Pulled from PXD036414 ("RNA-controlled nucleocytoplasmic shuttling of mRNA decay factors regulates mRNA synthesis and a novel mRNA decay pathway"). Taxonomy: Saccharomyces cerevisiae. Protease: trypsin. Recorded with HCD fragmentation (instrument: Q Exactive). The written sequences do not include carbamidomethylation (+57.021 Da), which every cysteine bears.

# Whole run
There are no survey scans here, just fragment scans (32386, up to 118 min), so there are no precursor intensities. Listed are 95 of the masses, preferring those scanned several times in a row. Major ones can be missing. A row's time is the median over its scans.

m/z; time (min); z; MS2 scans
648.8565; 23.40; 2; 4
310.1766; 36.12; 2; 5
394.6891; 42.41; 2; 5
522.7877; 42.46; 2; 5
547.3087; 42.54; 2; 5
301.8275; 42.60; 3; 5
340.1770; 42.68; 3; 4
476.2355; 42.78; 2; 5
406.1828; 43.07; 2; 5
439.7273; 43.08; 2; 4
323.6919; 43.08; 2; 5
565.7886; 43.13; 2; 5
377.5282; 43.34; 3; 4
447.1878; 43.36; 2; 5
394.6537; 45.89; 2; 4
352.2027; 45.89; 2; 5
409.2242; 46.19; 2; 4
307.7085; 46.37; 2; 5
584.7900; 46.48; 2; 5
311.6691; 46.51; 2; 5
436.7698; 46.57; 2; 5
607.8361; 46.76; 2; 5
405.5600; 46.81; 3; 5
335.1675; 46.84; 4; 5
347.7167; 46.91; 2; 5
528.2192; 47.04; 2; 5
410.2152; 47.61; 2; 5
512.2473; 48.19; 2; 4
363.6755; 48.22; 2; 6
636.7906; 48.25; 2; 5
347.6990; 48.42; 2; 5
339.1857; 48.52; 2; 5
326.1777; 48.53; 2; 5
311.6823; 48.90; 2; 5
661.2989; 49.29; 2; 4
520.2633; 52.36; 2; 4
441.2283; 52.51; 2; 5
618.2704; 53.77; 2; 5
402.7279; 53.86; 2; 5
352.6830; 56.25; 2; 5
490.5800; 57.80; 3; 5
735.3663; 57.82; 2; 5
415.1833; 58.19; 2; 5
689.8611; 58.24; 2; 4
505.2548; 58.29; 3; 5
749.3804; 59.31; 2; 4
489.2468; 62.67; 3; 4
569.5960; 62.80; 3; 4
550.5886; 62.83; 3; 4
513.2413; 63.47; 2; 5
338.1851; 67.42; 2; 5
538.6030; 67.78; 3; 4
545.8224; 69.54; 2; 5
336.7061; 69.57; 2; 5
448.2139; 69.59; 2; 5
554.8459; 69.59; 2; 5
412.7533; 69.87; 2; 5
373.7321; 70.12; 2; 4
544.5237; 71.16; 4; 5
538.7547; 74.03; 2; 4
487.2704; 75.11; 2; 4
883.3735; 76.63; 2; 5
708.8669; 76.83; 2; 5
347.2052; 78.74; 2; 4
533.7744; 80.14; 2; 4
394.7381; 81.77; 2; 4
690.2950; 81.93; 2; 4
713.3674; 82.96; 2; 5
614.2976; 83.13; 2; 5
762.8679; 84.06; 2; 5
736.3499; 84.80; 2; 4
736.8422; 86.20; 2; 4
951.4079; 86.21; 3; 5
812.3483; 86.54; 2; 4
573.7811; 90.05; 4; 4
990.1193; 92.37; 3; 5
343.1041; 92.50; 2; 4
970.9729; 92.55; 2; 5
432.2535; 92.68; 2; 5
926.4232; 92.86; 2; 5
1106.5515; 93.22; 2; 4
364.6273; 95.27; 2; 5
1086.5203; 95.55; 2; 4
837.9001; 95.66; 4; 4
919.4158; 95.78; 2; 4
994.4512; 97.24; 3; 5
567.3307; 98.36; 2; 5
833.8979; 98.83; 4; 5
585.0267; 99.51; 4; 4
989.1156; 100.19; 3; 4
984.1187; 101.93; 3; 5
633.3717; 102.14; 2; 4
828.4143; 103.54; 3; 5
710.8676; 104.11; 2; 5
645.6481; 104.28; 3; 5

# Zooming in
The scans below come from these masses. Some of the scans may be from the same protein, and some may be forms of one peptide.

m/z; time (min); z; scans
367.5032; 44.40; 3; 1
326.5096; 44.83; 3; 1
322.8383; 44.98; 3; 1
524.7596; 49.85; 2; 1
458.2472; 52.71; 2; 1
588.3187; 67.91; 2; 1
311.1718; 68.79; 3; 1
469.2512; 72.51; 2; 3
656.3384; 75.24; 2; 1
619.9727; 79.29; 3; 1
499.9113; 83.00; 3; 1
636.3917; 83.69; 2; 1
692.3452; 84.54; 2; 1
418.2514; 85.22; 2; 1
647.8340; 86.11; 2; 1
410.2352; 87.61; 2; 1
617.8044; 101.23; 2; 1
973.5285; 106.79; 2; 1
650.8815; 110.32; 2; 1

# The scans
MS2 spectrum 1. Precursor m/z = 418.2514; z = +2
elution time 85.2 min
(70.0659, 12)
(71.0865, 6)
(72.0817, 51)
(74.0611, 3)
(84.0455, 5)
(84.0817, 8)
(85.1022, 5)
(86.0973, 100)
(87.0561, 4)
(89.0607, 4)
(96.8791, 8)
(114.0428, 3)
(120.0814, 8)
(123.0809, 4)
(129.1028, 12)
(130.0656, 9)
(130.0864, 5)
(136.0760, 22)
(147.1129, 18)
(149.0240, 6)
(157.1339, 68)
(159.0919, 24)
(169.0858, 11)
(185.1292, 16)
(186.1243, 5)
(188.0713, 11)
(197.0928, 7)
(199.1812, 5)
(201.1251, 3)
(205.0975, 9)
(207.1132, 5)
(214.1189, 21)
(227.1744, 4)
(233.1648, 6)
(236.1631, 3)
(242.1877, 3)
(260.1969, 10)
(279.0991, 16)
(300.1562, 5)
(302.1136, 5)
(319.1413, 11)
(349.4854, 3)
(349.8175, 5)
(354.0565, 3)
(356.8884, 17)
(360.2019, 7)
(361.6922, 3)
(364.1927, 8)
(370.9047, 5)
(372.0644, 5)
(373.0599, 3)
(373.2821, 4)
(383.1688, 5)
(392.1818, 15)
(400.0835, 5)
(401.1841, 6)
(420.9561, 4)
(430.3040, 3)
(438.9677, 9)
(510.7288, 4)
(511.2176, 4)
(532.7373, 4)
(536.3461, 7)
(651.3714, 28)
Match: ALDYLLK, confident, 99%
From: General transcriptional corepressor CYC8 (CYC8, P14922)
Ions assigned:
(70.0659, 12) ?
(71.0865, 6) ?
(72.0817, 51) ?
(74.0611, 3) ?
(84.0455, 5) ?
(84.0817, 8) K-17 immonium
(85.1022, 5) ?
(86.0973, 100) L/I immonium
(87.0561, 4) ?
(89.0607, 4) ?
(96.8791, 8) ?
(114.0428, 3) ?
(120.0814, 8) ?
(123.0809, 4) ?
(129.1028, 12) y1-18
(130.0656, 9) ?
(130.0864, 5) y1-17
(136.0760, 22) Y immonium
(147.1129, 18) y1
(149.0240, 6) ?
(157.1339, 68) a2
(159.0919, 24) ?
(169.0858, 11) ?
(185.1292, 16) b2
(186.1243, 5) ?
(188.0713, 11) ?
(197.0928, 7) ?
(199.1812, 5) int. LL-28
(201.1251, 3) ?
(205.0975, 9) ?
(207.1132, 5) ?
(214.1189, 21) ?
(227.1744, 4) int. LL
(233.1648, 6) ?
(236.1631, 3) ?
(242.1877, 3) y2-18
(260.1969, 10) y2
(279.0991, 16) int. DY
(300.1562, 5) b3
(302.1136, 5) ?
(319.1413, 11) ?
(349.4854, 3) ?
(349.8175, 5) ?
(354.0565, 3) ?
(356.8884, 17) ?
(360.2019, 7) ?
(361.6922, 3) ?
(364.1927, 8) ?
(370.9047, 5) ?
(372.0644, 5) ?
(373.0599, 3) ?
(373.2821, 4) y3
(383.1688, 5) ?
(392.1818, 15) int. LDY
(400.0835, 5) ?
(401.1841, 6) ?
(420.9561, 4) ?
(430.3040, 3) ?
(438.9677, 9) ?
(510.7288, 4) ?
(511.2176, 4) ?
(532.7373, 4) ?
(536.3461, 7) y4
(651.3714, 28) y5

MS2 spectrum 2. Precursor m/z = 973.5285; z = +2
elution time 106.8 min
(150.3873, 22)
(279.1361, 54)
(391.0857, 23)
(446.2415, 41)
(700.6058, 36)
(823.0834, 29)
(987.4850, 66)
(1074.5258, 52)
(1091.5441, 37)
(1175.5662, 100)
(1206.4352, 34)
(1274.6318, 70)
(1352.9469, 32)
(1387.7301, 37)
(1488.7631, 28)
Match: NLFALLVTSPNNESAISR, probable, 90%
From: E3 ubiquitin-protein ligase listerin (RKR1, Q04781)
Ions assigned:
(150.3873, 22) ?
(279.1361, 54) ?
(391.0857, 23) ?
(446.2415, 41) b4
(700.6058, 36) ?
(823.0834, 29) ?
(987.4850, 66) y9
(1074.5258, 52) y10
(1091.5441, 37) ?
(1175.5662, 100) y11
(1206.4352, 34) ?
(1274.6318, 70) y12
(1352.9469, 32) ?
(1387.7301, 37) y13
(1488.7631, 28) ?

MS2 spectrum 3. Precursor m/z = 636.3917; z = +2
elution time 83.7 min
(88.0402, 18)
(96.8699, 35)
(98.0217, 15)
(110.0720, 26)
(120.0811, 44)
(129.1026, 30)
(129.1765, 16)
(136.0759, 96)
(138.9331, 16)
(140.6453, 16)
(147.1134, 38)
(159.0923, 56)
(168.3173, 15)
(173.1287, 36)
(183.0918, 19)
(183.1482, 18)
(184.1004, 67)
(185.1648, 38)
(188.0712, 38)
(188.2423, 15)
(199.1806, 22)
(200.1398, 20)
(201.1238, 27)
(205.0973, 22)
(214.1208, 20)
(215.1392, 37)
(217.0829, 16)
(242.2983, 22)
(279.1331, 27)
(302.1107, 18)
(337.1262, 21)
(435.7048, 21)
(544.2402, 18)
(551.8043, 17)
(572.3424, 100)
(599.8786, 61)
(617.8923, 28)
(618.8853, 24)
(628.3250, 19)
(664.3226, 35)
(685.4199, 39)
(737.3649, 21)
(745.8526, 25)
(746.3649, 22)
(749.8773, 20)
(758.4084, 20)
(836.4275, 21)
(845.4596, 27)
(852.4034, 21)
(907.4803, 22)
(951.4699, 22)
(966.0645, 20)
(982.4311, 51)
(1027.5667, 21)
Match: not identified

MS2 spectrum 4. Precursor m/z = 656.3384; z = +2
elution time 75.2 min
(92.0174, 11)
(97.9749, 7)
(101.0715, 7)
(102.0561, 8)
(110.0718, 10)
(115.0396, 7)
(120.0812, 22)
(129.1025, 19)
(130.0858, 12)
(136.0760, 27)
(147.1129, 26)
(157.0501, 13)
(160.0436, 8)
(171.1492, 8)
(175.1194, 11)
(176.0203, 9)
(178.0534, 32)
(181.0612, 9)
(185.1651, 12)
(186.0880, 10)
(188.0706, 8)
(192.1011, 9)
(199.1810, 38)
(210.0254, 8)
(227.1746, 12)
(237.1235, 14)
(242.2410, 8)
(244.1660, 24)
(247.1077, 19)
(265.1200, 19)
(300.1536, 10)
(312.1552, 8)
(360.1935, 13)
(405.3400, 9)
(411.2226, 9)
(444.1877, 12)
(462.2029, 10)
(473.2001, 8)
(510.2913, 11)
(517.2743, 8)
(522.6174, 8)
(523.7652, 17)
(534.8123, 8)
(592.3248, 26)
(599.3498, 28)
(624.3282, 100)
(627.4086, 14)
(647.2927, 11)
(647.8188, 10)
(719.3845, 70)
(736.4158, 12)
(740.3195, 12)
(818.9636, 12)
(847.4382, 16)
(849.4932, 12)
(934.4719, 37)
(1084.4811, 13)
Match: YTLSQPNVYAR, probable, 85%
From: Oxysterol-binding protein homolog 7 (OSH7, P38755)
Ions assigned:
(92.0174, 11) ?
(97.9749, 7) ?
(101.0715, 7) Q immonium
(102.0561, 8) ?
(110.0718, 10) ?
(115.0396, 7) ?
(120.0812, 22) ?
(129.1025, 19) ?
(130.0858, 12) ?
(136.0760, 27) Y immonium
(147.1129, 26) ?
(157.0501, 13) ?
(160.0436, 8) ?
(171.1492, 8) ?
(175.1194, 11) y1
(176.0203, 9) ?
(178.0534, 32) ?
(181.0612, 9) ?
(185.1651, 12) ?
(186.0880, 10) ?
(188.0706, 8) ?
(192.1011, 9) ?
(199.1810, 38) ?
(210.0254, 8) ?
(227.1746, 12) ?
(237.1235, 14) a2
(242.2410, 8) ?
(244.1660, 24) ?
(247.1077, 19) b2-18
(265.1200, 19) b2
(300.1536, 10) ?
(312.1552, 8) ?
(360.1935, 13) y6(2+)
(405.3400, 9) ?
(411.2226, 9) ?
(444.1877, 12) ?
(462.2029, 10) ?
(473.2001, 8) ?
(510.2913, 11) ?
(517.2743, 8) ?
(522.6174, 8) ?
(523.7652, 17) ?
(534.8123, 8) ?
(592.3248, 26) ?
(599.3498, 28) ?
(624.3282, 100) ?
(627.4086, 14) ?
(647.2927, 11) ?
(647.8188, 10) precursor-17(2+)
(719.3845, 70) y6
(736.4158, 12) ?
(740.3195, 12) ?
(818.9636, 12) ?
(847.4382, 16) y7
(849.4932, 12) ?
(934.4719, 37) y8
(1084.4811, 13) ?

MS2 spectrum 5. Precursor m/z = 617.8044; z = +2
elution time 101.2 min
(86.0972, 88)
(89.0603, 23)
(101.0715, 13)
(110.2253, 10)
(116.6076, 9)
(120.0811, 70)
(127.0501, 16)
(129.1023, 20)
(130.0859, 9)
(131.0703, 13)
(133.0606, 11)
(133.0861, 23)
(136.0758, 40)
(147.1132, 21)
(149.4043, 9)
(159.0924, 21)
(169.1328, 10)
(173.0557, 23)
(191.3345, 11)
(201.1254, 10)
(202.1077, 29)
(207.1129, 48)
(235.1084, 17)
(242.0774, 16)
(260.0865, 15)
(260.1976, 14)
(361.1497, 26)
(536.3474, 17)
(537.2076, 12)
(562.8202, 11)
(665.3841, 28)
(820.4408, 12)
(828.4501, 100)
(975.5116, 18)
Match: GDSFYEYLLK, confident, 99%
From: Endoplasmic reticulum mannosyl-oligosaccharide 1,2-alpha-mannosidase (MNS1, P32906)
Ions assigned:
(86.0972, 88) L/I immonium
(89.0603, 23) ?
(101.0715, 13) ?
(110.2253, 10) ?
(116.6076, 9) ?
(120.0811, 70) F immonium
(127.0501, 16) ?
(129.1023, 20) y1-18
(130.0859, 9) y1-17
(131.0703, 13) ?
(133.0606, 11) ?
(133.0861, 23) ?
(136.0758, 40) Y immonium
(147.1132, 21) y1
(149.4043, 9) ?
(159.0924, 21) ?
(169.1328, 10) ?
(173.0557, 23) b2
(191.3345, 11) ?
(201.1254, 10) ?
(202.1077, 29) ?
(207.1129, 48) int. SF-28
(235.1084, 17) int. SF
(242.0774, 16) b3-18
(260.0865, 15) b3
(260.1976, 14) y2
(361.1497, 26) ?
(536.3474, 17) y4
(537.2076, 12) ?
(562.8202, 11) ?
(665.3841, 28) y5
(820.4408, 12) ?
(828.4501, 100) y6
(975.5116, 18) y7

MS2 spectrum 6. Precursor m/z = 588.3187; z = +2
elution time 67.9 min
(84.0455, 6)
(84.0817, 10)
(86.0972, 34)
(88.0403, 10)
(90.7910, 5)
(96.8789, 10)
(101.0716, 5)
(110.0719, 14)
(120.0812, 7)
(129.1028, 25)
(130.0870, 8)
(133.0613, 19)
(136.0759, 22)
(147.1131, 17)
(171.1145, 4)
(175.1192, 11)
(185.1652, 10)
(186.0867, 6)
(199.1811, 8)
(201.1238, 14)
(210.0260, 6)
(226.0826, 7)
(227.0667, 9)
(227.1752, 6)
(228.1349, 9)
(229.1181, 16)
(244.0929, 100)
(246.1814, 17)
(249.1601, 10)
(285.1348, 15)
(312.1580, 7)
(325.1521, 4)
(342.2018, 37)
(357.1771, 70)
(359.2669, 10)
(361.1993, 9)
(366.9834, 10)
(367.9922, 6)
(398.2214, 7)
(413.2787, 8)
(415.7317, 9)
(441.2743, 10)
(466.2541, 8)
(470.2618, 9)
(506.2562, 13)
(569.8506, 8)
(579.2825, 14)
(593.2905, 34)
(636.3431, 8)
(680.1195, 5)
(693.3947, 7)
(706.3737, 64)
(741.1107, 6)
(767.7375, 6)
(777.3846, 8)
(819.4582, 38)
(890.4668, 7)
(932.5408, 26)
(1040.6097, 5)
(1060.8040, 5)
Match: DQLIISSSANK, confident, 99%
From: Nucleoporin NUP188 (NUP188, P52593)
Ions assigned:
(84.0455, 6) Q-17 immonium
(84.0817, 10) K-17 immonium
(86.0972, 34) L/I immonium
(88.0403, 10) a1
(90.7910, 5) ?
(96.8789, 10) ?
(101.0716, 5) Q immonium
(110.0719, 14) ?
(120.0812, 7) ?
(129.1028, 25) y1-18
(130.0870, 8) y1-17
(133.0613, 19) ?
(136.0759, 22) ?
(147.1131, 17) y1
(171.1145, 4) ?
(175.1192, 11) ?
(185.1652, 10) ?
(186.0867, 6) int. AN
(199.1811, 8) int. LI-28
(201.1238, 14) int. IS
(210.0260, 6) ?
(226.0826, 7) b2-18
(227.0667, 9) b2-17
(227.1752, 6) int. LI
(228.1349, 9) ?
(229.1181, 16) ?
(244.0929, 100) b2
(246.1814, 17) ?
(249.1601, 10) ?
(285.1348, 15) ?
(312.1580, 7) ?
(325.1521, 4) ?
(342.2018, 37) ?
(357.1771, 70) b3
(359.2669, 10) ?
(361.1993, 9) ?
(366.9834, 10) ?
(367.9922, 6) ?
(398.2214, 7) ?
(413.2787, 8) ?
(415.7317, 9) ?
(441.2743, 10) ?
(466.2541, 8) ?
(470.2618, 9) b4
(506.2562, 13) y5
(569.8506, 8) ?
(579.2825, 14) ?
(593.2905, 34) y6
(636.3431, 8) ?
(680.1195, 5) ?
(693.3947, 7) ?
(706.3737, 64) y7
(741.1107, 6) ?
(767.7375, 6) ?
(777.3846, 8) ?
(819.4582, 38) y8
(890.4668, 7) ?
(932.5408, 26) y9
(1040.6097, 5) ?
(1060.8040, 5) ?

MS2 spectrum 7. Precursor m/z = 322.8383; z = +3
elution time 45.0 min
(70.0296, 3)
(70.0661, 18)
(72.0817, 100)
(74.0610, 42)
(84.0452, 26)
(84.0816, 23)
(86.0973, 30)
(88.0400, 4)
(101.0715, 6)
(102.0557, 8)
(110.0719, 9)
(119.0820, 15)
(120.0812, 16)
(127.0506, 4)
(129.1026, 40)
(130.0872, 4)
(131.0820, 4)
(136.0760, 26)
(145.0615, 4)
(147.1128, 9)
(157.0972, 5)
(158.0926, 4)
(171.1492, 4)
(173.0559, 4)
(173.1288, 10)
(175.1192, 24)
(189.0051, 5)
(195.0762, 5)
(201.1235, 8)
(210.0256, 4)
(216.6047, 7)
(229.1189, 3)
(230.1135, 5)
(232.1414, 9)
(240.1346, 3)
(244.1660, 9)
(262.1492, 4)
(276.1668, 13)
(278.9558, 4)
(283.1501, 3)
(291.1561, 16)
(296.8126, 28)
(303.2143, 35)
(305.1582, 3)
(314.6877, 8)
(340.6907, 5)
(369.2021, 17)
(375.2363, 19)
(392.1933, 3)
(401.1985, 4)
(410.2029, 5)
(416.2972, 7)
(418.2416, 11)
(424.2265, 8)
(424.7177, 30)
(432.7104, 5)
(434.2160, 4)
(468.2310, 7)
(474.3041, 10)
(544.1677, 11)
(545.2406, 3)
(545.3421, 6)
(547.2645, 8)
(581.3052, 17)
Match: TQGVYDKR, confident, 99%
From: Nuclear segregation protein BFR1 (BFR1, P38934)
Ions assigned:
(70.0296, 3) ?
(70.0661, 18) ?
(72.0817, 100) V immonium
(74.0610, 42) a1
(84.0452, 26) Q-17 immonium
(84.0816, 23) K-17 immonium
(86.0973, 30) ?
(88.0400, 4) D immonium
(101.0715, 6) Q immonium
(102.0557, 8) ?
(110.0719, 9) ?
(119.0820, 15) ?
(120.0812, 16) ?
(127.0506, 4) ?
(129.1026, 40) int. GV-28
(130.0872, 4) ?
(131.0820, 4) ?
(136.0760, 26) Y immonium
(145.0615, 4) ?
(147.1128, 9) ?
(157.0972, 5) int. GV
(158.0926, 4) y1-17
(171.1492, 4) ?
(173.0559, 4) ?
(173.1288, 10) ?
(175.1192, 24) y1
(189.0051, 5) ?
(195.0762, 5) ?
(201.1235, 8) ?
(210.0256, 4) ?
(216.6047, 7) ?
(229.1189, 3) ?
(230.1135, 5) b2
(232.1414, 9) ?
(240.1346, 3) ?
(244.1660, 9) ?
(262.1492, 4) ?
(276.1668, 13) ?
(278.9558, 4) ?
(283.1501, 3) ?
(291.1561, 16) y4(2+)
(296.8126, 28) ?
(303.2143, 35) y2
(305.1582, 3) ?
(314.6877, 8) ?
(340.6907, 5) y5(2+)
(369.2021, 17) y6(2+)
(375.2363, 19) ?
(392.1933, 3) ?
(401.1985, 4) ?
(410.2029, 5) ?
(416.2972, 7) ?
(418.2416, 11) y3
(424.2265, 8) y7-18(2+)
(424.7177, 30) y7-17(2+)
(432.7104, 5) ?
(434.2160, 4) ?
(468.2310, 7) ?
(474.3041, 10) ?
(544.1677, 11) ?
(545.2406, 3) ?
(545.3421, 6) ?
(547.2645, 8) ?
(581.3052, 17) y4

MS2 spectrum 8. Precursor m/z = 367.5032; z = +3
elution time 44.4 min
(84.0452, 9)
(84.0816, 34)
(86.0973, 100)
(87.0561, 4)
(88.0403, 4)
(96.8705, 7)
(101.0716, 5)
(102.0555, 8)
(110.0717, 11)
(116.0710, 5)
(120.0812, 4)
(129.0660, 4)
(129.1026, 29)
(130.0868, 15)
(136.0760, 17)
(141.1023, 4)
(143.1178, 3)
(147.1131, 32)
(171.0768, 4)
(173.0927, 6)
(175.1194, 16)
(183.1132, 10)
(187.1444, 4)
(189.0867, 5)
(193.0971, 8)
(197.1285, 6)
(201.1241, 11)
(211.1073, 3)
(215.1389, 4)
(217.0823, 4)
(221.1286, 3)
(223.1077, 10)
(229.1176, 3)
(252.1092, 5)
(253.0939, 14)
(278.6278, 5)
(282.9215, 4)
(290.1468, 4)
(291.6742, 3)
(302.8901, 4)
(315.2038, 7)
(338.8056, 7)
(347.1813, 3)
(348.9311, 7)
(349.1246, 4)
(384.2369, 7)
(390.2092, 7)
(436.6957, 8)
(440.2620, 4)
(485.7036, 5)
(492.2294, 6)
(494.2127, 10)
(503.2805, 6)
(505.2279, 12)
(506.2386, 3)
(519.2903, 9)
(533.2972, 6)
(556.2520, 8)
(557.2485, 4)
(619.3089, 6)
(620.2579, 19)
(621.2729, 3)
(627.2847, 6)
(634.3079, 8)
Match: IDGSTAHEDR, confident, 99%
From: ISWI chromatin-remodeling complex ATPase ISW1 (ISW1, P38144)
Ions assigned:
(84.0452, 9) E-18 immonium
(84.0816, 34) ?
(86.0973, 100) L/I immonium
(87.0561, 4) ?
(88.0403, 4) D immonium
(96.8705, 7) ?
(101.0716, 5) ?
(102.0555, 8) E immonium
(110.0717, 11) H immonium
(116.0710, 5) ?
(120.0812, 4) ?
(129.0660, 4) ?
(129.1026, 29) ?
(130.0868, 15) ?
(136.0760, 17) ?
(141.1023, 4) ?
(143.1178, 3) ?
(147.1131, 32) ?
(171.0768, 4) ?
(173.0927, 6) ?
(175.1194, 16) y1
(183.1132, 10) ?
(187.1444, 4) ?
(189.0867, 5) ?
(193.0971, 8) ?
(197.1285, 6) ?
(201.1241, 11) a2
(211.1073, 3) b2-18
(215.1389, 4) ?
(217.0823, 4) ?
(221.1286, 3) ?
(223.1077, 10) ?
(229.1176, 3) b2
(252.1092, 5) ?
(253.0939, 14) ?
(278.6278, 5) y4(2+)
(282.9215, 4) ?
(290.1468, 4) y2
(291.6742, 3) ?
(302.8901, 4) ?
(315.2038, 7) ?
(338.8056, 7) ?
(347.1813, 3) ?
(348.9311, 7) ?
(349.1246, 4) ?
(384.2369, 7) ?
(390.2092, 7) ?
(436.6957, 8) y8(2+)
(440.2620, 4) ?
(485.7036, 5) y9-17(2+)
(492.2294, 6) ?
(494.2127, 10) y9(2+)
(503.2805, 6) ?
(505.2279, 12) ?
(506.2386, 3) ?
(519.2903, 9) ?
(533.2972, 6) ?
(556.2520, 8) y4
(557.2485, 4) ?
(619.3089, 6) ?
(620.2579, 19) ?
(621.2729, 3) ?
(627.2847, 6) y5
(634.3079, 8) ?

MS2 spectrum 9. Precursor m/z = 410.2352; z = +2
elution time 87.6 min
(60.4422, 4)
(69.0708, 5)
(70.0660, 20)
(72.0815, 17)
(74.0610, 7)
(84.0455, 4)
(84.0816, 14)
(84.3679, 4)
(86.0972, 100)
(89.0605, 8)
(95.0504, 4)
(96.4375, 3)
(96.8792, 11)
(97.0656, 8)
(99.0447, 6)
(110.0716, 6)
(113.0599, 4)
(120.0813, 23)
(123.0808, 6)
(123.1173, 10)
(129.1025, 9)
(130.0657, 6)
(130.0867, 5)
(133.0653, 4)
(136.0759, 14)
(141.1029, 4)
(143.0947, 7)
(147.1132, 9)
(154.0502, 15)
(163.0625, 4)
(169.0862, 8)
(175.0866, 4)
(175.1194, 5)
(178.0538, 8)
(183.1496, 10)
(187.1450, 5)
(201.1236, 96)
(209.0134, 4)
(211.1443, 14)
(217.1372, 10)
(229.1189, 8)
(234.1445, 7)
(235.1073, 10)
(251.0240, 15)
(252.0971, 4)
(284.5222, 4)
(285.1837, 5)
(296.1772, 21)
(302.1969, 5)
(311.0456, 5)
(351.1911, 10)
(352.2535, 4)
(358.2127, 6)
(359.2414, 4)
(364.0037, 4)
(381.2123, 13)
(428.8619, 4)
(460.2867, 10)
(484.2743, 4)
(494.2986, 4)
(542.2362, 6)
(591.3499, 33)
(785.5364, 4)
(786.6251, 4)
Match: DIPLFSK, confident, 98%
From: Importin beta SMX1 (SXM1, Q04175)
Ions assigned:
(60.4422, 4) ?
(69.0708, 5) ?
(70.0660, 20) P immonium
(72.0815, 17) ?
(74.0610, 7) ?
(84.0455, 4) ?
(84.0816, 14) K-17 immonium
(84.3679, 4) ?
(86.0972, 100) L/I immonium
(89.0605, 8) ?
(95.0504, 4) ?
(96.4375, 3) ?
(96.8792, 11) ?
(97.0656, 8) ?
(99.0447, 6) ?
(110.0716, 6) ?
(113.0599, 4) ?
(120.0813, 23) F immonium
(123.0808, 6) ?
(123.1173, 10) ?
(129.1025, 9) y1-18
(130.0657, 6) ?
(130.0867, 5) y1-17
(133.0653, 4) ?
(136.0759, 14) ?
(141.1029, 4) ?
(143.0947, 7) ?
(147.1132, 9) y1
(154.0502, 15) ?
(163.0625, 4) ?
(169.0862, 8) ?
(175.0866, 4) ?
(175.1194, 5) ?
(178.0538, 8) ?
(183.1496, 10) int. IP-28
(187.1450, 5) ?
(201.1236, 96) a2
(209.0134, 4) ?
(211.1443, 14) int. IP
(217.1372, 10) ?
(229.1189, 8) b2
(234.1445, 7) y2
(235.1073, 10) int. FS
(251.0240, 15) ?
(252.0971, 4) ?
(284.5222, 4) ?
(285.1837, 5) ?
(296.1772, 21) y5(2+)
(302.1969, 5) ?
(311.0456, 5) ?
(351.1911, 10) ?
(352.2535, 4) ?
(358.2127, 6) int. PLF
(359.2414, 4) ?
(364.0037, 4) ?
(381.2123, 13) y3
(428.8619, 4) ?
(460.2867, 10) ?
(484.2743, 4) ?
(494.2986, 4) y4
(542.2362, 6) ?
(591.3499, 33) y5
(785.5364, 4) ?
(786.6251, 4) ?

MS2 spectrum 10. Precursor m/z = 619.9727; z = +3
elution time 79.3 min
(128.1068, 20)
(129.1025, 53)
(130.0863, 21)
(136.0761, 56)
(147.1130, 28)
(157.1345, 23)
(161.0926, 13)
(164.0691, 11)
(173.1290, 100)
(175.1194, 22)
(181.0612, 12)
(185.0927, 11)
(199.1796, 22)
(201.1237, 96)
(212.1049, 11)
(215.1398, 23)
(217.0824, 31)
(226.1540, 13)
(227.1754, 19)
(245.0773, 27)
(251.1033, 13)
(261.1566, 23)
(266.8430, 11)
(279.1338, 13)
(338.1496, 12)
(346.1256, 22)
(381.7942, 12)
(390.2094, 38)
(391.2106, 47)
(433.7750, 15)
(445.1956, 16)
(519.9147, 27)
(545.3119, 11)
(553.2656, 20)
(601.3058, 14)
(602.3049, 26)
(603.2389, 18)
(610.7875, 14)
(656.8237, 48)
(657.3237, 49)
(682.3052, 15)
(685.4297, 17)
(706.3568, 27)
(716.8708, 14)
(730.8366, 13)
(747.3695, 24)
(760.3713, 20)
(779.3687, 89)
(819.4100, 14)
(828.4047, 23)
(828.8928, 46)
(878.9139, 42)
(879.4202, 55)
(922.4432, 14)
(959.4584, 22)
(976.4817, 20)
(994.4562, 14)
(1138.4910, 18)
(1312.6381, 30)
Match: VTDEVPKEYLEYENK via the M+2 peak, confident, 99%
From: E3 ubiquitin-protein ligase listerin (RKR1, Q04781)
Ions assigned:
(128.1068, 20) ?
(129.1025, 53) y1-18
(130.0863, 21) y1-17
(136.0761, 56) Y immonium
(147.1130, 28) y1
(157.1345, 23) ?
(161.0926, 13) ?
(164.0691, 11) ?
(173.1290, 100) a2
(175.1194, 22) ?
(181.0612, 12) ?
(185.0927, 11) ?
(199.1796, 22) ?
(201.1237, 96) b2
(212.1049, 11) ?
(215.1398, 23) ?
(217.0824, 31) ?
(226.1540, 13) ?
(227.1754, 19) ?
(245.0773, 27) ?
(251.1033, 13) ?
(261.1566, 23) y2
(266.8430, 11) ?
(279.1338, 13) ?
(338.1496, 12) ?
(346.1256, 22) int. TDE
(381.7942, 12) ?
(390.2094, 38) ?
(391.2106, 47) ?
(433.7750, 15) ?
(445.1956, 16) b4
(519.9147, 27) ?
(545.3119, 11) ?
(553.2656, 20) y4
(601.3058, 14) ?
(602.3049, 26) ?
(603.2389, 18) ?
(610.7875, 14) ?
(656.8237, 48) y10(2+)
(657.3237, 49) y10(2+)+i
(682.3052, 15) y5
(685.4297, 17) ?
(706.3568, 27) y11(2+)
(716.8708, 14) ?
(730.8366, 13) ?
(747.3695, 24) ?
(760.3713, 20) ?
(779.3687, 89) ?
(819.4100, 14) ?
(828.4047, 23) y13(2+)
(828.8928, 46) ?
(878.9139, 42) y14(2+)
(879.4202, 55) y14(2+)+i
(922.4432, 14) ?
(959.4584, 22) ?
(976.4817, 20) ?
(994.4562, 14) ?
(1138.4910, 18) ?
(1312.6381, 30) y10

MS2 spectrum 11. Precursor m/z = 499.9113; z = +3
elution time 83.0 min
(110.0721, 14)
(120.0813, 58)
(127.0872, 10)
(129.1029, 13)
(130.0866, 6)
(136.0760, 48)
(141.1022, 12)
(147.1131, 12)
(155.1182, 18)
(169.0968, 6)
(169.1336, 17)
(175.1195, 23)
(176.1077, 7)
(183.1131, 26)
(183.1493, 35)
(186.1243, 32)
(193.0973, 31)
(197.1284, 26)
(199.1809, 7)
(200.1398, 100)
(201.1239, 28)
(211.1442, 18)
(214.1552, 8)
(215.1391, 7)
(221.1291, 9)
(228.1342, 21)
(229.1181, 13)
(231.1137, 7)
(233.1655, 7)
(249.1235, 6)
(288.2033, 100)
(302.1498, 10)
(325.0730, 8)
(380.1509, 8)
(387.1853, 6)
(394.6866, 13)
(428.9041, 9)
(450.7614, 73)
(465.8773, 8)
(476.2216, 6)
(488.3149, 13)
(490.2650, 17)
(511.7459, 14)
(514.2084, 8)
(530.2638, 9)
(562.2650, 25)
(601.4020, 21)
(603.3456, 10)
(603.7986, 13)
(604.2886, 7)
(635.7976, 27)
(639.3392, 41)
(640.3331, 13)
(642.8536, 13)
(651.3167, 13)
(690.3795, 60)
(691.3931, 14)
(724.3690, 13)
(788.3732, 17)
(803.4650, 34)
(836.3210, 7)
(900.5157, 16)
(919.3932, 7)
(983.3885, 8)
Match: NLFTAYHTM(ox)DIR, confident, 99%
From: Medium-chain fatty acid ethyl ester synthase/esterase 2 (EHT1, P38295)
Ions assigned:
(110.0721, 14) H immonium
(120.0813, 58) F immonium
(127.0872, 10) ?
(129.1029, 13) ?
(130.0866, 6) ?
(136.0760, 48) Y immonium
(141.1022, 12) ?
(147.1131, 12) ?
(155.1182, 18) ?
(169.0968, 6) ?
(169.1336, 17) ?
(175.1195, 23) y1
(176.1077, 7) ?
(183.1131, 26) ?
(183.1493, 35) ?
(186.1243, 32) ?
(193.0973, 31) ?
(197.1284, 26) ?
(199.1809, 7) ?
(200.1398, 100) a2
(201.1239, 28) ?
(211.1442, 18) ?
(214.1552, 8) ?
(215.1391, 7) ?
(221.1291, 9) ?
(228.1342, 21) b2
(229.1181, 13) ?
(231.1137, 7) ?
(233.1655, 7) ?
(249.1235, 6) ?
(288.2033, 100) y2
(302.1498, 10) ?
(325.0730, 8) ?
(380.1509, 8) ?
(387.1853, 6) ?
(394.6866, 13) y6(2+)
(428.9041, 9) ?
(450.7614, 73) ?
(465.8773, 8) ?
(476.2216, 6) y7(2+)
(488.3149, 13) ?
(490.2650, 17) ?
(511.7459, 14) y8(2+)
(514.2084, 8) ?
(530.2638, 9) b5-17
(562.2650, 25) y9(2+)
(601.4020, 21) ?
(603.3456, 10) ?
(603.7986, 13) y10-64(2+)
(604.2886, 7) ?
(635.7976, 27) y10(2+)
(639.3392, 41) ?
(640.3331, 13) ?
(642.8536, 13) ?
(651.3167, 13) y5
(690.3795, 60) ?
(691.3931, 14) ?
(724.3690, 13) ?
(788.3732, 17) y6
(803.4650, 34) ?
(836.3210, 7) ?
(900.5157, 16) ?
(919.3932, 7) ?
(983.3885, 8) ?

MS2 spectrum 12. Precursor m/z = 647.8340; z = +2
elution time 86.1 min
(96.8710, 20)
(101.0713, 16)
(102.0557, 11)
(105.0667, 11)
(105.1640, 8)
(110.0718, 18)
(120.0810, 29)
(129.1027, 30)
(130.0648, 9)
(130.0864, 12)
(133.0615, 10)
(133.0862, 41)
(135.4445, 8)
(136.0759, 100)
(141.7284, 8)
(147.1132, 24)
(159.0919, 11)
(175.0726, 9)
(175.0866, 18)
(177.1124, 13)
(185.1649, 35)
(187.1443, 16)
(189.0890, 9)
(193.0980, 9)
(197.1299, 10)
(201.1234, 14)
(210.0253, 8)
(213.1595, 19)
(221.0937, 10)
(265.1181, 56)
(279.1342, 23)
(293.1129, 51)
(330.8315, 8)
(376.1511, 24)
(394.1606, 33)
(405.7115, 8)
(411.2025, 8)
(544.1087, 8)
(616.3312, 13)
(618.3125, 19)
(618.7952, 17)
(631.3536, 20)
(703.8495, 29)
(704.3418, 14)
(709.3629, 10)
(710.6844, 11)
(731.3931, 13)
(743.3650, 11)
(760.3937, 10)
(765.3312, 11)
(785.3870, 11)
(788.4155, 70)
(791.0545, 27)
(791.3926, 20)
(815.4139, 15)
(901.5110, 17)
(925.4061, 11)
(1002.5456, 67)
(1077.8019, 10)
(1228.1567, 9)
Match: YETLGLDDLQK, confident, 99%
From: ISWI chromatin-remodeling complex ATPase ISW1 (ISW1, P38144)
Ions assigned:
(96.8710, 20) ?
(101.0713, 16) Q immonium
(102.0557, 11) E immonium
(105.0667, 11) ?
(105.1640, 8) ?
(110.0718, 18) ?
(120.0810, 29) ?
(129.1027, 30) y1-18
(130.0648, 9) ?
(130.0864, 12) y1-17
(133.0615, 10) ?
(133.0862, 41) ?
(135.4445, 8) ?
(136.0759, 100) Y immonium
(141.7284, 8) ?
(147.1132, 24) y1
(159.0919, 11) ?
(175.0726, 9) ?
(175.0866, 18) ?
(177.1124, 13) ?
(185.1649, 35) ?
(187.1443, 16) ?
(189.0890, 9) ?
(193.0980, 9) ?
(197.1299, 10) ?
(201.1234, 14) ?
(210.0253, 8) ?
(213.1595, 19) ?
(221.0937, 10) ?
(265.1181, 56) a2
(279.1342, 23) ?
(293.1129, 51) b2
(330.8315, 8) ?
(376.1511, 24) b3-18
(394.1606, 33) b3
(405.7115, 8) ?
(411.2025, 8) ?
(544.1087, 8) ?
(616.3312, 13) ?
(618.3125, 19) y5
(618.7952, 17) ?
(631.3536, 20) ?
(703.8495, 29) ?
(704.3418, 14) ?
(709.3629, 10) ?
(710.6844, 11) ?
(731.3931, 13) y6
(743.3650, 11) ?
(760.3937, 10) ?
(765.3312, 11) ?
(785.3870, 11) ?
(788.4155, 70) y7
(791.0545, 27) ?
(791.3926, 20) ?
(815.4139, 15) ?
(901.5110, 17) ?
(925.4061, 11) ?
(1002.5456, 67) y9
(1077.8019, 10) ?
(1228.1567, 9) ?

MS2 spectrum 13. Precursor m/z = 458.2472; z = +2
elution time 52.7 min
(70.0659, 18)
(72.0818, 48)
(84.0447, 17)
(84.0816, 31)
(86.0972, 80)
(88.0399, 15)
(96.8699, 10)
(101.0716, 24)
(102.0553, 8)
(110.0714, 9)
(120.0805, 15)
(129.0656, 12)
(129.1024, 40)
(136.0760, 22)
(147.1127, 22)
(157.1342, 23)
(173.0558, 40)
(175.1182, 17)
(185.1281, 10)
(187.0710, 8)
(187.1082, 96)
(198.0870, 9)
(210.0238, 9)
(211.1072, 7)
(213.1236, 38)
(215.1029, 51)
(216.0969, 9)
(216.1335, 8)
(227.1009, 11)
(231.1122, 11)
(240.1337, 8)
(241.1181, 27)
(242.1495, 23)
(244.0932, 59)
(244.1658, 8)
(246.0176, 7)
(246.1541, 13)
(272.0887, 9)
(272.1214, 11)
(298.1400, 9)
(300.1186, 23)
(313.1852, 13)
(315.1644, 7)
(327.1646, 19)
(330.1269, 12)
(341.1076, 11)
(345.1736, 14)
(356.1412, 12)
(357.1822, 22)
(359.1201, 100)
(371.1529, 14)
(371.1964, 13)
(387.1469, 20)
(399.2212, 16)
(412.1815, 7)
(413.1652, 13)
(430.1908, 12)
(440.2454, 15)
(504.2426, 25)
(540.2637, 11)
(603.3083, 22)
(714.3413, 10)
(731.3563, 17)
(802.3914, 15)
Match: LAQVEEAR, confident, 99%
From: tRNA (32-2'-O)-methyltransferase regulator TRM732 (TRM732, Q03496)
Ions assigned:
(70.0659, 18) ?
(72.0818, 48) V immonium
(84.0447, 17) E-18 immonium
(84.0816, 31) ?
(86.0972, 80) L/I immonium
(88.0399, 15) ?
(96.8699, 10) ?
(101.0716, 24) Q immonium
(102.0553, 8) E immonium
(110.0714, 9) ?
(120.0805, 15) ?
(129.0656, 12) ?
(129.1024, 40) ?
(136.0760, 22) ?
(147.1127, 22) ?
(157.1342, 23) a2
(173.0558, 40) ?
(175.1182, 17) y1
(185.1281, 10) b2
(187.0710, 8) ?
(187.1082, 96) ?
(198.0870, 9) ?
(210.0238, 9) ?
(211.1072, 7) ?
(213.1236, 38) ?
(215.1029, 51) ?
(216.0969, 9) ?
(216.1335, 8) ?
(227.1009, 11) ?
(231.1122, 11) ?
(240.1337, 8) ?
(241.1181, 27) ?
(242.1495, 23) ?
(244.0932, 59) ?
(244.1658, 8) ?
(246.0176, 7) ?
(246.1541, 13) y2
(272.0887, 9) ?
(272.1214, 11) ?
(298.1400, 9) ?
(300.1186, 23) ?
(313.1852, 13) b3
(315.1644, 7) ?
(327.1646, 19) ?
(330.1269, 12) int. EEA
(341.1076, 11) ?
(345.1736, 14) ?
(356.1412, 12) ?
(357.1822, 22) y3-18
(359.1201, 100) ?
(371.1529, 14) ?
(371.1964, 13) ?
(387.1469, 20) ?
(399.2212, 16) ?
(412.1815, 7) ?
(413.1652, 13) ?
(430.1908, 12) ?
(440.2454, 15) ?
(504.2426, 25) y4
(540.2637, 11) ?
(603.3083, 22) y5
(714.3413, 10) y6-17
(731.3563, 17) y6
(802.3914, 15) y7

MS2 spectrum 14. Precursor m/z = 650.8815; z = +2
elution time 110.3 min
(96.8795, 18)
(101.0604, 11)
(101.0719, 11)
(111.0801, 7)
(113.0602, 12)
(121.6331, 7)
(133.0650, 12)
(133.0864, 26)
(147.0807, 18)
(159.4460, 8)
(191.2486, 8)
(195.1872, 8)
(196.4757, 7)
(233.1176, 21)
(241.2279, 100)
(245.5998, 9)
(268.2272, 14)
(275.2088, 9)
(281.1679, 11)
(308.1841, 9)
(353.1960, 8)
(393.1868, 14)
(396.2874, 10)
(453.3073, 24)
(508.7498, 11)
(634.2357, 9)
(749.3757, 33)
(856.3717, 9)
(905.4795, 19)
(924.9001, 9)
Match: (myr)-GQGVSSGQDKK, probable, 90%
From: 26S proteasome regulatory subunit 4 homolog (RPT2, P40327)
Ions assigned:
(96.8795, 18) ?
(101.0604, 11) ?
(101.0719, 11) Q immonium
(111.0801, 7) ?
(113.0602, 12) ?
(121.6331, 7) ?
(133.0650, 12) ?
(133.0864, 26) ?
(147.0807, 18) ?
(159.4460, 8) ?
(191.2486, 8) ?
(195.1872, 8) ?
(196.4757, 7) ?
(233.1176, 21) ?
(241.2279, 100) ?
(245.5998, 9) ?
(268.2272, 14) b1
(275.2088, 9) y2
(281.1679, 11) ?
(308.1841, 9) ?
(353.1960, 8) ?
(393.1868, 14) ?
(396.2874, 10) b2
(453.3073, 24) b3
(508.7498, 11) y10-17(2+)
(634.2357, 9) ?
(749.3757, 33) y7
(856.3717, 9) ?
(905.4795, 19) y9
(924.9001, 9) ?

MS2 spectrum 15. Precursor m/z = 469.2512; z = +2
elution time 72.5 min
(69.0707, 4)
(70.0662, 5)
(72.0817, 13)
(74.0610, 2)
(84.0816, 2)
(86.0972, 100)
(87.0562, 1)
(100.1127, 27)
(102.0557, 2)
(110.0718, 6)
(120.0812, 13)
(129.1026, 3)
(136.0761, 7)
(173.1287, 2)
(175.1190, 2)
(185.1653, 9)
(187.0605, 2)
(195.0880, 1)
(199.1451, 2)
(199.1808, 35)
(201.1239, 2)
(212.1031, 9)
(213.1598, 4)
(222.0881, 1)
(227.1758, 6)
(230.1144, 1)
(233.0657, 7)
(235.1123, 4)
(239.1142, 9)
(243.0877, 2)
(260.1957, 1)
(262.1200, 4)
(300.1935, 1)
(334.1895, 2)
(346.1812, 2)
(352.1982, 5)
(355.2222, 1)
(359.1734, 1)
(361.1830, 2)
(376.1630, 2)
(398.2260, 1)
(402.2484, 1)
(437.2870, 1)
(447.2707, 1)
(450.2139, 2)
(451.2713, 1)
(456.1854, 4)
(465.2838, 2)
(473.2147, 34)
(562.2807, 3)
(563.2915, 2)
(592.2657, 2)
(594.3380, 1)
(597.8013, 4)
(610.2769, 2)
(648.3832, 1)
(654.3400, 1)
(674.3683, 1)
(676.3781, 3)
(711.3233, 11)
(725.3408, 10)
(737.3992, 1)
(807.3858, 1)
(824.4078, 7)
Match: LVYCLNR, confident, 98%
From: Coatomer subunit alpha (COP1, P53622)
Ions assigned:
(69.0707, 4) ?
(70.0662, 5) ?
(72.0817, 13) V immonium
(74.0610, 2) ?
(84.0816, 2) ?
(86.0972, 100) L/I immonium
(87.0562, 1) N immonium
(100.1127, 27) ?
(102.0557, 2) ?
(110.0718, 6) ?
(120.0812, 13) ?
(129.1026, 3) ?
(136.0761, 7) Y immonium
(173.1287, 2) ?
(175.1190, 2) y1
(185.1653, 9) a2
(187.0605, 2) ?
(195.0880, 1) ?
(199.1451, 2) ?
(199.1808, 35) ?
(201.1239, 2) ?
(212.1031, 9) ?
(213.1598, 4) b2
(222.0881, 1) ?
(227.1758, 6) ?
(230.1144, 1) ?
(233.0657, 7) ?
(235.1123, 4) ?
(239.1142, 9) ?
(243.0877, 2) ?
(260.1957, 1) ?
(262.1200, 4) ?
(300.1935, 1) ?
(334.1895, 2) ?
(346.1812, 2) ?
(352.1982, 5) ?
(355.2222, 1) ?
(359.1734, 1) ?
(361.1830, 2) ?
(376.1630, 2) ?
(398.2260, 1) ?
(402.2484, 1) y3
(437.2870, 1) ?
(447.2707, 1) ?
(450.2139, 2) ?
(451.2713, 1) ?
(456.1854, 4) ?
(465.2838, 2) ?
(473.2147, 34) ?
(562.2807, 3) y4
(563.2915, 2) ?
(592.2657, 2) ?
(594.3380, 1) ?
(597.8013, 4) ?
(610.2769, 2) ?
(648.3832, 1) ?
(654.3400, 1) ?
(674.3683, 1) ?
(676.3781, 3) ?
(711.3233, 11) ?
(725.3408, 10) y5
(737.3992, 1) ?
(807.3858, 1) y6-17
(824.4078, 7) y6

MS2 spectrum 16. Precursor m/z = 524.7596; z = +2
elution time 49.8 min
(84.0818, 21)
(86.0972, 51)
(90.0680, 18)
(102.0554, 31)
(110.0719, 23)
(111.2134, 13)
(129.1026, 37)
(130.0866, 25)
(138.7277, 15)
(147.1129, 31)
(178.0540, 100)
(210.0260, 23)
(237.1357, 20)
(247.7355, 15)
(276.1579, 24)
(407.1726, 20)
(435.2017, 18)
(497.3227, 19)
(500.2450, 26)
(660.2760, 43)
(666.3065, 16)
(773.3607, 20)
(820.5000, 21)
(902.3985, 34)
Match: RVEDCIEK, confident, 98%
From: Chromatin structure-remodeling complex protein RSC8 (RSC8, P43609)
Ions assigned:
(84.0818, 21) K-17 immonium
(86.0972, 51) L/I immonium
(90.0680, 18) ?
(102.0554, 31) E immonium
(110.0719, 23) ?
(111.2134, 13) ?
(129.1026, 37) y1-18
(130.0866, 25) y1-17
(138.7277, 15) ?
(147.1129, 31) y1
(178.0540, 100) ?
(210.0260, 23) ?
(237.1357, 20) ?
(247.7355, 15) ?
(276.1579, 24) y2
(407.1726, 20) ?
(435.2017, 18) ?
(497.3227, 19) ?
(500.2450, 26) b4
(660.2760, 43) b5
(666.3065, 16) ?
(773.3607, 20) b6
(820.5000, 21) ?
(902.3985, 34) b7

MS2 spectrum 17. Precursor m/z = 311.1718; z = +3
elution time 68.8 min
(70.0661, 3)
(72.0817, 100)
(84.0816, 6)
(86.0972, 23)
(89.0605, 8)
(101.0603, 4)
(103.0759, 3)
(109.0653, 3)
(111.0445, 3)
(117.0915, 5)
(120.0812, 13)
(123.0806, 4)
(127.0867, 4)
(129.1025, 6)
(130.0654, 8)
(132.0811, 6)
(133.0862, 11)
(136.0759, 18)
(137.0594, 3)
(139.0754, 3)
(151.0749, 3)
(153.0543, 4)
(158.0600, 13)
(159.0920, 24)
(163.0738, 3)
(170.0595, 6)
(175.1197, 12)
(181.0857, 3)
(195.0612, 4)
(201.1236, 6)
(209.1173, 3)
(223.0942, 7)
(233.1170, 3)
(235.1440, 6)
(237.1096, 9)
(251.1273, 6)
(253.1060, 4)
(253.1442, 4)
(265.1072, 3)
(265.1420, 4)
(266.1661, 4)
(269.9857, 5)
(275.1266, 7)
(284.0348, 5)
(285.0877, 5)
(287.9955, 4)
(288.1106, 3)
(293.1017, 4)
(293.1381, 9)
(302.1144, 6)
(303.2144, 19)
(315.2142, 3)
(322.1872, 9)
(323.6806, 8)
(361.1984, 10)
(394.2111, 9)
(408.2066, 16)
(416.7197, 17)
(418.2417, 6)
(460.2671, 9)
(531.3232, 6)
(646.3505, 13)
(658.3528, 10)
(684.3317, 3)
Match: VWDLDKR, confident, 99%
From: Coatomer subunit alpha (COP1, P53622)
Ions assigned:
(70.0661, 3) ?
(72.0817, 100) V immonium
(84.0816, 6) K-17 immonium
(86.0972, 23) L/I immonium
(89.0605, 8) ?
(101.0603, 4) ?
(103.0759, 3) ?
(109.0653, 3) ?
(111.0445, 3) ?
(117.0915, 5) ?
(120.0812, 13) ?
(123.0806, 4) ?
(127.0867, 4) ?
(129.1025, 6) ?
(130.0654, 8) ?
(132.0811, 6) ?
(133.0862, 11) ?
(136.0759, 18) ?
(137.0594, 3) ?
(139.0754, 3) ?
(151.0749, 3) ?
(153.0543, 4) ?
(158.0600, 13) ?
(159.0920, 24) W immonium
(163.0738, 3) ?
(170.0595, 6) ?
(175.1197, 12) y1
(181.0857, 3) ?
(195.0612, 4) ?
(201.1236, 6) ?
(209.1173, 3) ?
(223.0942, 7) ?
(233.1170, 3) ?
(235.1440, 6) ?
(237.1096, 9) ?
(251.1273, 6) ?
(253.1060, 4) ?
(253.1442, 4) ?
(265.1072, 3) ?
(265.1420, 4) ?
(266.1661, 4) y4(2+)
(269.9857, 5) ?
(275.1266, 7) ?
(284.0348, 5) ?
(285.0877, 5) ?
(287.9955, 4) ?
(288.1106, 3) ?
(293.1017, 4) ?
(293.1381, 9) ?
(302.1144, 6) int. WD
(303.2144, 19) y2
(315.2142, 3) ?
(322.1872, 9) ?
(323.6806, 8) y5(2+)
(361.1984, 10) ?
(394.2111, 9) ?
(408.2066, 16) y6-17(2+)
(416.7197, 17) y6(2+)
(418.2417, 6) y3
(460.2671, 9) ?
(531.3232, 6) y4
(646.3505, 13) y5
(658.3528, 10) ?
(684.3317, 3) ?

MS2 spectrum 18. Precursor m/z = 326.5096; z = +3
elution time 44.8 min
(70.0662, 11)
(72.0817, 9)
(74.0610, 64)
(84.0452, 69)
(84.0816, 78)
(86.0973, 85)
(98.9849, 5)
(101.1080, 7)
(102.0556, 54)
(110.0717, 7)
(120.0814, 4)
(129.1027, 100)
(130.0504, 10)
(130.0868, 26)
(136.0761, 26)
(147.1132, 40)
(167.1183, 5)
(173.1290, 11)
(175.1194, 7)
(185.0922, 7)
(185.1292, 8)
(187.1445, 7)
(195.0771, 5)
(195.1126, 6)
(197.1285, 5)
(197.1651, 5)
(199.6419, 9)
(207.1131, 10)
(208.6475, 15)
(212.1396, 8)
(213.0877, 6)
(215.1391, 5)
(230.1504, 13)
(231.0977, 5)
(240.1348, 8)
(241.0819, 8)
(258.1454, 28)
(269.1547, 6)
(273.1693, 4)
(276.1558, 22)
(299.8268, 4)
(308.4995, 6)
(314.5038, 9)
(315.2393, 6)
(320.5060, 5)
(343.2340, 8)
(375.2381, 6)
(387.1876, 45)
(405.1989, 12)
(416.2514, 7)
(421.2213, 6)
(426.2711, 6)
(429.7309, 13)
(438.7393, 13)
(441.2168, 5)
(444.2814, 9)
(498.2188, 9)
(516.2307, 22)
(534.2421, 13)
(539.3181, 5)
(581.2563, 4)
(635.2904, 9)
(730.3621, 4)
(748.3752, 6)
Match: TKLTEEEK, confident, 99%
From: Alpha-S2-casein (CSN1S2, P02663, Bos taurus), a common contaminant
Ions assigned:
(70.0662, 11) ?
(72.0817, 9) ?
(74.0610, 64) y1(2+)
(84.0452, 69) E-18 immonium
(84.0816, 78) K-17 immonium
(86.0973, 85) L/I immonium
(98.9849, 5) ?
(101.1080, 7) K immonium
(102.0556, 54) E immonium
(110.0717, 7) ?
(120.0814, 4) ?
(129.1027, 100) y1-18
(130.0504, 10) ?
(130.0868, 26) y1-17
(136.0761, 26) ?
(147.1132, 40) y1
(167.1183, 5) ?
(173.1290, 11) ?
(175.1194, 7) ?
(185.0922, 7) ?
(185.1292, 8) ?
(187.1445, 7) int. LT-28
(195.0771, 5) ?
(195.1126, 6) ?
(197.1285, 5) int. LT-18
(197.1651, 5) ?
(199.6419, 9) ?
(207.1131, 10) ?
(208.6475, 15) ?
(212.1396, 8) b2-18
(213.0877, 6) int. TE-18
(215.1391, 5) int. LT
(230.1504, 13) b2
(231.0977, 5) int. TE
(240.1348, 8) ?
(241.0819, 8) ?
(258.1454, 28) y2-18
(269.1547, 6) ?
(273.1693, 4) ?
(276.1558, 22) y2
(299.8268, 4) ?
(308.4995, 6) ?
(314.5038, 9) ?
(315.2393, 6) a3
(320.5060, 5) precursor-18(3+)
(343.2340, 8) b3
(375.2381, 6) ?
(387.1876, 45) y3-18
(405.1989, 12) y3
(416.2514, 7) ?
(421.2213, 6) ?
(426.2711, 6) b4-18
(429.7309, 13) y7-18(2+)
(438.7393, 13) y7(2+)
(441.2168, 5) ?
(444.2814, 9) b4
(498.2188, 9) ?
(516.2307, 22) y4-18
(534.2421, 13) y4
(539.3181, 5) ?
(581.2563, 4) ?
(635.2904, 9) y5
(730.3621, 4) y6-18
(748.3752, 6) y6

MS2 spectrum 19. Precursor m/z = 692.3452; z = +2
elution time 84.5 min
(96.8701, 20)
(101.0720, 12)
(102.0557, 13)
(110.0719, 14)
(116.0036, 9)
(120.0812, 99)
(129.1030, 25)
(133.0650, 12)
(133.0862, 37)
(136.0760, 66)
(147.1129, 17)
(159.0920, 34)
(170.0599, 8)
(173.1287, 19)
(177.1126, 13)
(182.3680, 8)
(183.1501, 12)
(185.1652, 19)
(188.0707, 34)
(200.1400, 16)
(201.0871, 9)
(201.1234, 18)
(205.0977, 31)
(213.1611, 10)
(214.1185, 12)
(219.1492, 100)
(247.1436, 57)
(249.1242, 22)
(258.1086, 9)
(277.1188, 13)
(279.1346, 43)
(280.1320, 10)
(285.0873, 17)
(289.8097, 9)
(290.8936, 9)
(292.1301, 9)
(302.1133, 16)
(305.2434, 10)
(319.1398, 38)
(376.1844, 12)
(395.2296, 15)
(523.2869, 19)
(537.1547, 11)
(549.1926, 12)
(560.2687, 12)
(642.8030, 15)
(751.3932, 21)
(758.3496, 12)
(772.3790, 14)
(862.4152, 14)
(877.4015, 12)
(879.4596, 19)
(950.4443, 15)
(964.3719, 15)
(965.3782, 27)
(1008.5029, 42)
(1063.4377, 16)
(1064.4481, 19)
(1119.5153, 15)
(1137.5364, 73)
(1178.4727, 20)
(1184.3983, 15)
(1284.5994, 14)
Match: VFEEQDLQFTK, confident, 99%
From: SWI5-dependent HO expression protein 4 (SHE4, P51534)
Ions assigned:
(96.8701, 20) ?
(101.0720, 12) Q immonium
(102.0557, 13) E immonium
(110.0719, 14) ?
(116.0036, 9) ?
(120.0812, 99) F immonium
(129.1030, 25) y1-18
(133.0650, 12) ?
(133.0862, 37) ?
(136.0760, 66) ?
(147.1129, 17) y1
(159.0920, 34) ?
(170.0599, 8) ?
(173.1287, 19) ?
(177.1126, 13) ?
(182.3680, 8) ?
(183.1501, 12) ?
(185.1652, 19) ?
(188.0707, 34) ?
(200.1400, 16) ?
(201.0871, 9) ?
(201.1234, 18) ?
(205.0977, 31) ?
(213.1611, 10) ?
(214.1185, 12) ?
(219.1492, 100) a2
(247.1436, 57) b2
(249.1242, 22) ?
(258.1086, 9) ?
(277.1188, 13) ?
(279.1346, 43) ?
(280.1320, 10) ?
(285.0873, 17) ?
(289.8097, 9) ?
(290.8936, 9) ?
(292.1301, 9) ?
(302.1133, 16) ?
(305.2434, 10) ?
(319.1398, 38) ?
(376.1844, 12) b3
(395.2296, 15) y3
(523.2869, 19) y4
(537.1547, 11) ?
(549.1926, 12) ?
(560.2687, 12) y9-18(2+)
(642.8030, 15) y10(2+)
(751.3932, 21) y6
(758.3496, 12) ?
(772.3790, 14) ?
(862.4152, 14) y7-17
(877.4015, 12) ?
(879.4596, 19) y7
(950.4443, 15) ?
(964.3719, 15) ?
(965.3782, 27) ?
(1008.5029, 42) y8
(1063.4377, 16) ?
(1064.4481, 19) ?
(1119.5153, 15) b9-17
(1137.5364, 73) y9
(1178.4727, 20) ?
(1184.3983, 15) ?
(1284.5994, 14) y10

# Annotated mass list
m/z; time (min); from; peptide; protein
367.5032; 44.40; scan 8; IDGSTAHEDR; ISW1
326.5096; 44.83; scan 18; TKLTEEEK; CSN1S2 of Bos taurus, a contaminant
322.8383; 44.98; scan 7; TQGVYDKR; BFR1
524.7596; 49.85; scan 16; RVEDCIEK; RSC8
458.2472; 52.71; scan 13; LAQVEEAR; TRM732
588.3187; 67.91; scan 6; DQLIISSSANK; NUP188
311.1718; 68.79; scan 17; VWDLDKR; COP1
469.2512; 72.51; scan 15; LVYCLNR; COP1
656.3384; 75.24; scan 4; YTLSQPNVYAR; OSH7
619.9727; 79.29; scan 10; VTDEVPKEYLEYENK via the M+2 peak; RKR1
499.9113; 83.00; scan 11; NLFTAYHTM(ox)DIR; EHT1
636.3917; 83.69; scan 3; unassigned; -
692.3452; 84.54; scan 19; VFEEQDLQFTK; SHE4
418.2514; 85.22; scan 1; ALDYLLK; CYC8
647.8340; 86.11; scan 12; YETLGLDDLQK; ISW1
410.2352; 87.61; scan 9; DIPLFSK; SXM1
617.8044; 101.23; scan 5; GDSFYEYLLK; MNS1
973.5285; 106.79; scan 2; NLFALLVTSPNNESAISR; RKR1
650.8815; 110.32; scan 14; (myr)-GQGVSSGQDKK; RPT2

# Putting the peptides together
- Scans 2 and 10: 2 peptides of E3 ubiquitin-protein ligase listerin (RKR1, Q04781). These scans cover residues 482-499 and 1248-1262 of its 1562 residues.
- Scans 8 and 12: 2 peptides of ISWI chromatin-remodeling complex ATPase ISW1 (ISW1, P38144). These scans cover residues 548-557 and 726-736 of its 1129 residues.
- Scans 15 and 17: 2 peptides of Coatomer subunit alpha (COP1, P53622). These scans cover residues 279-285 and 581-587 of its 1201 residues.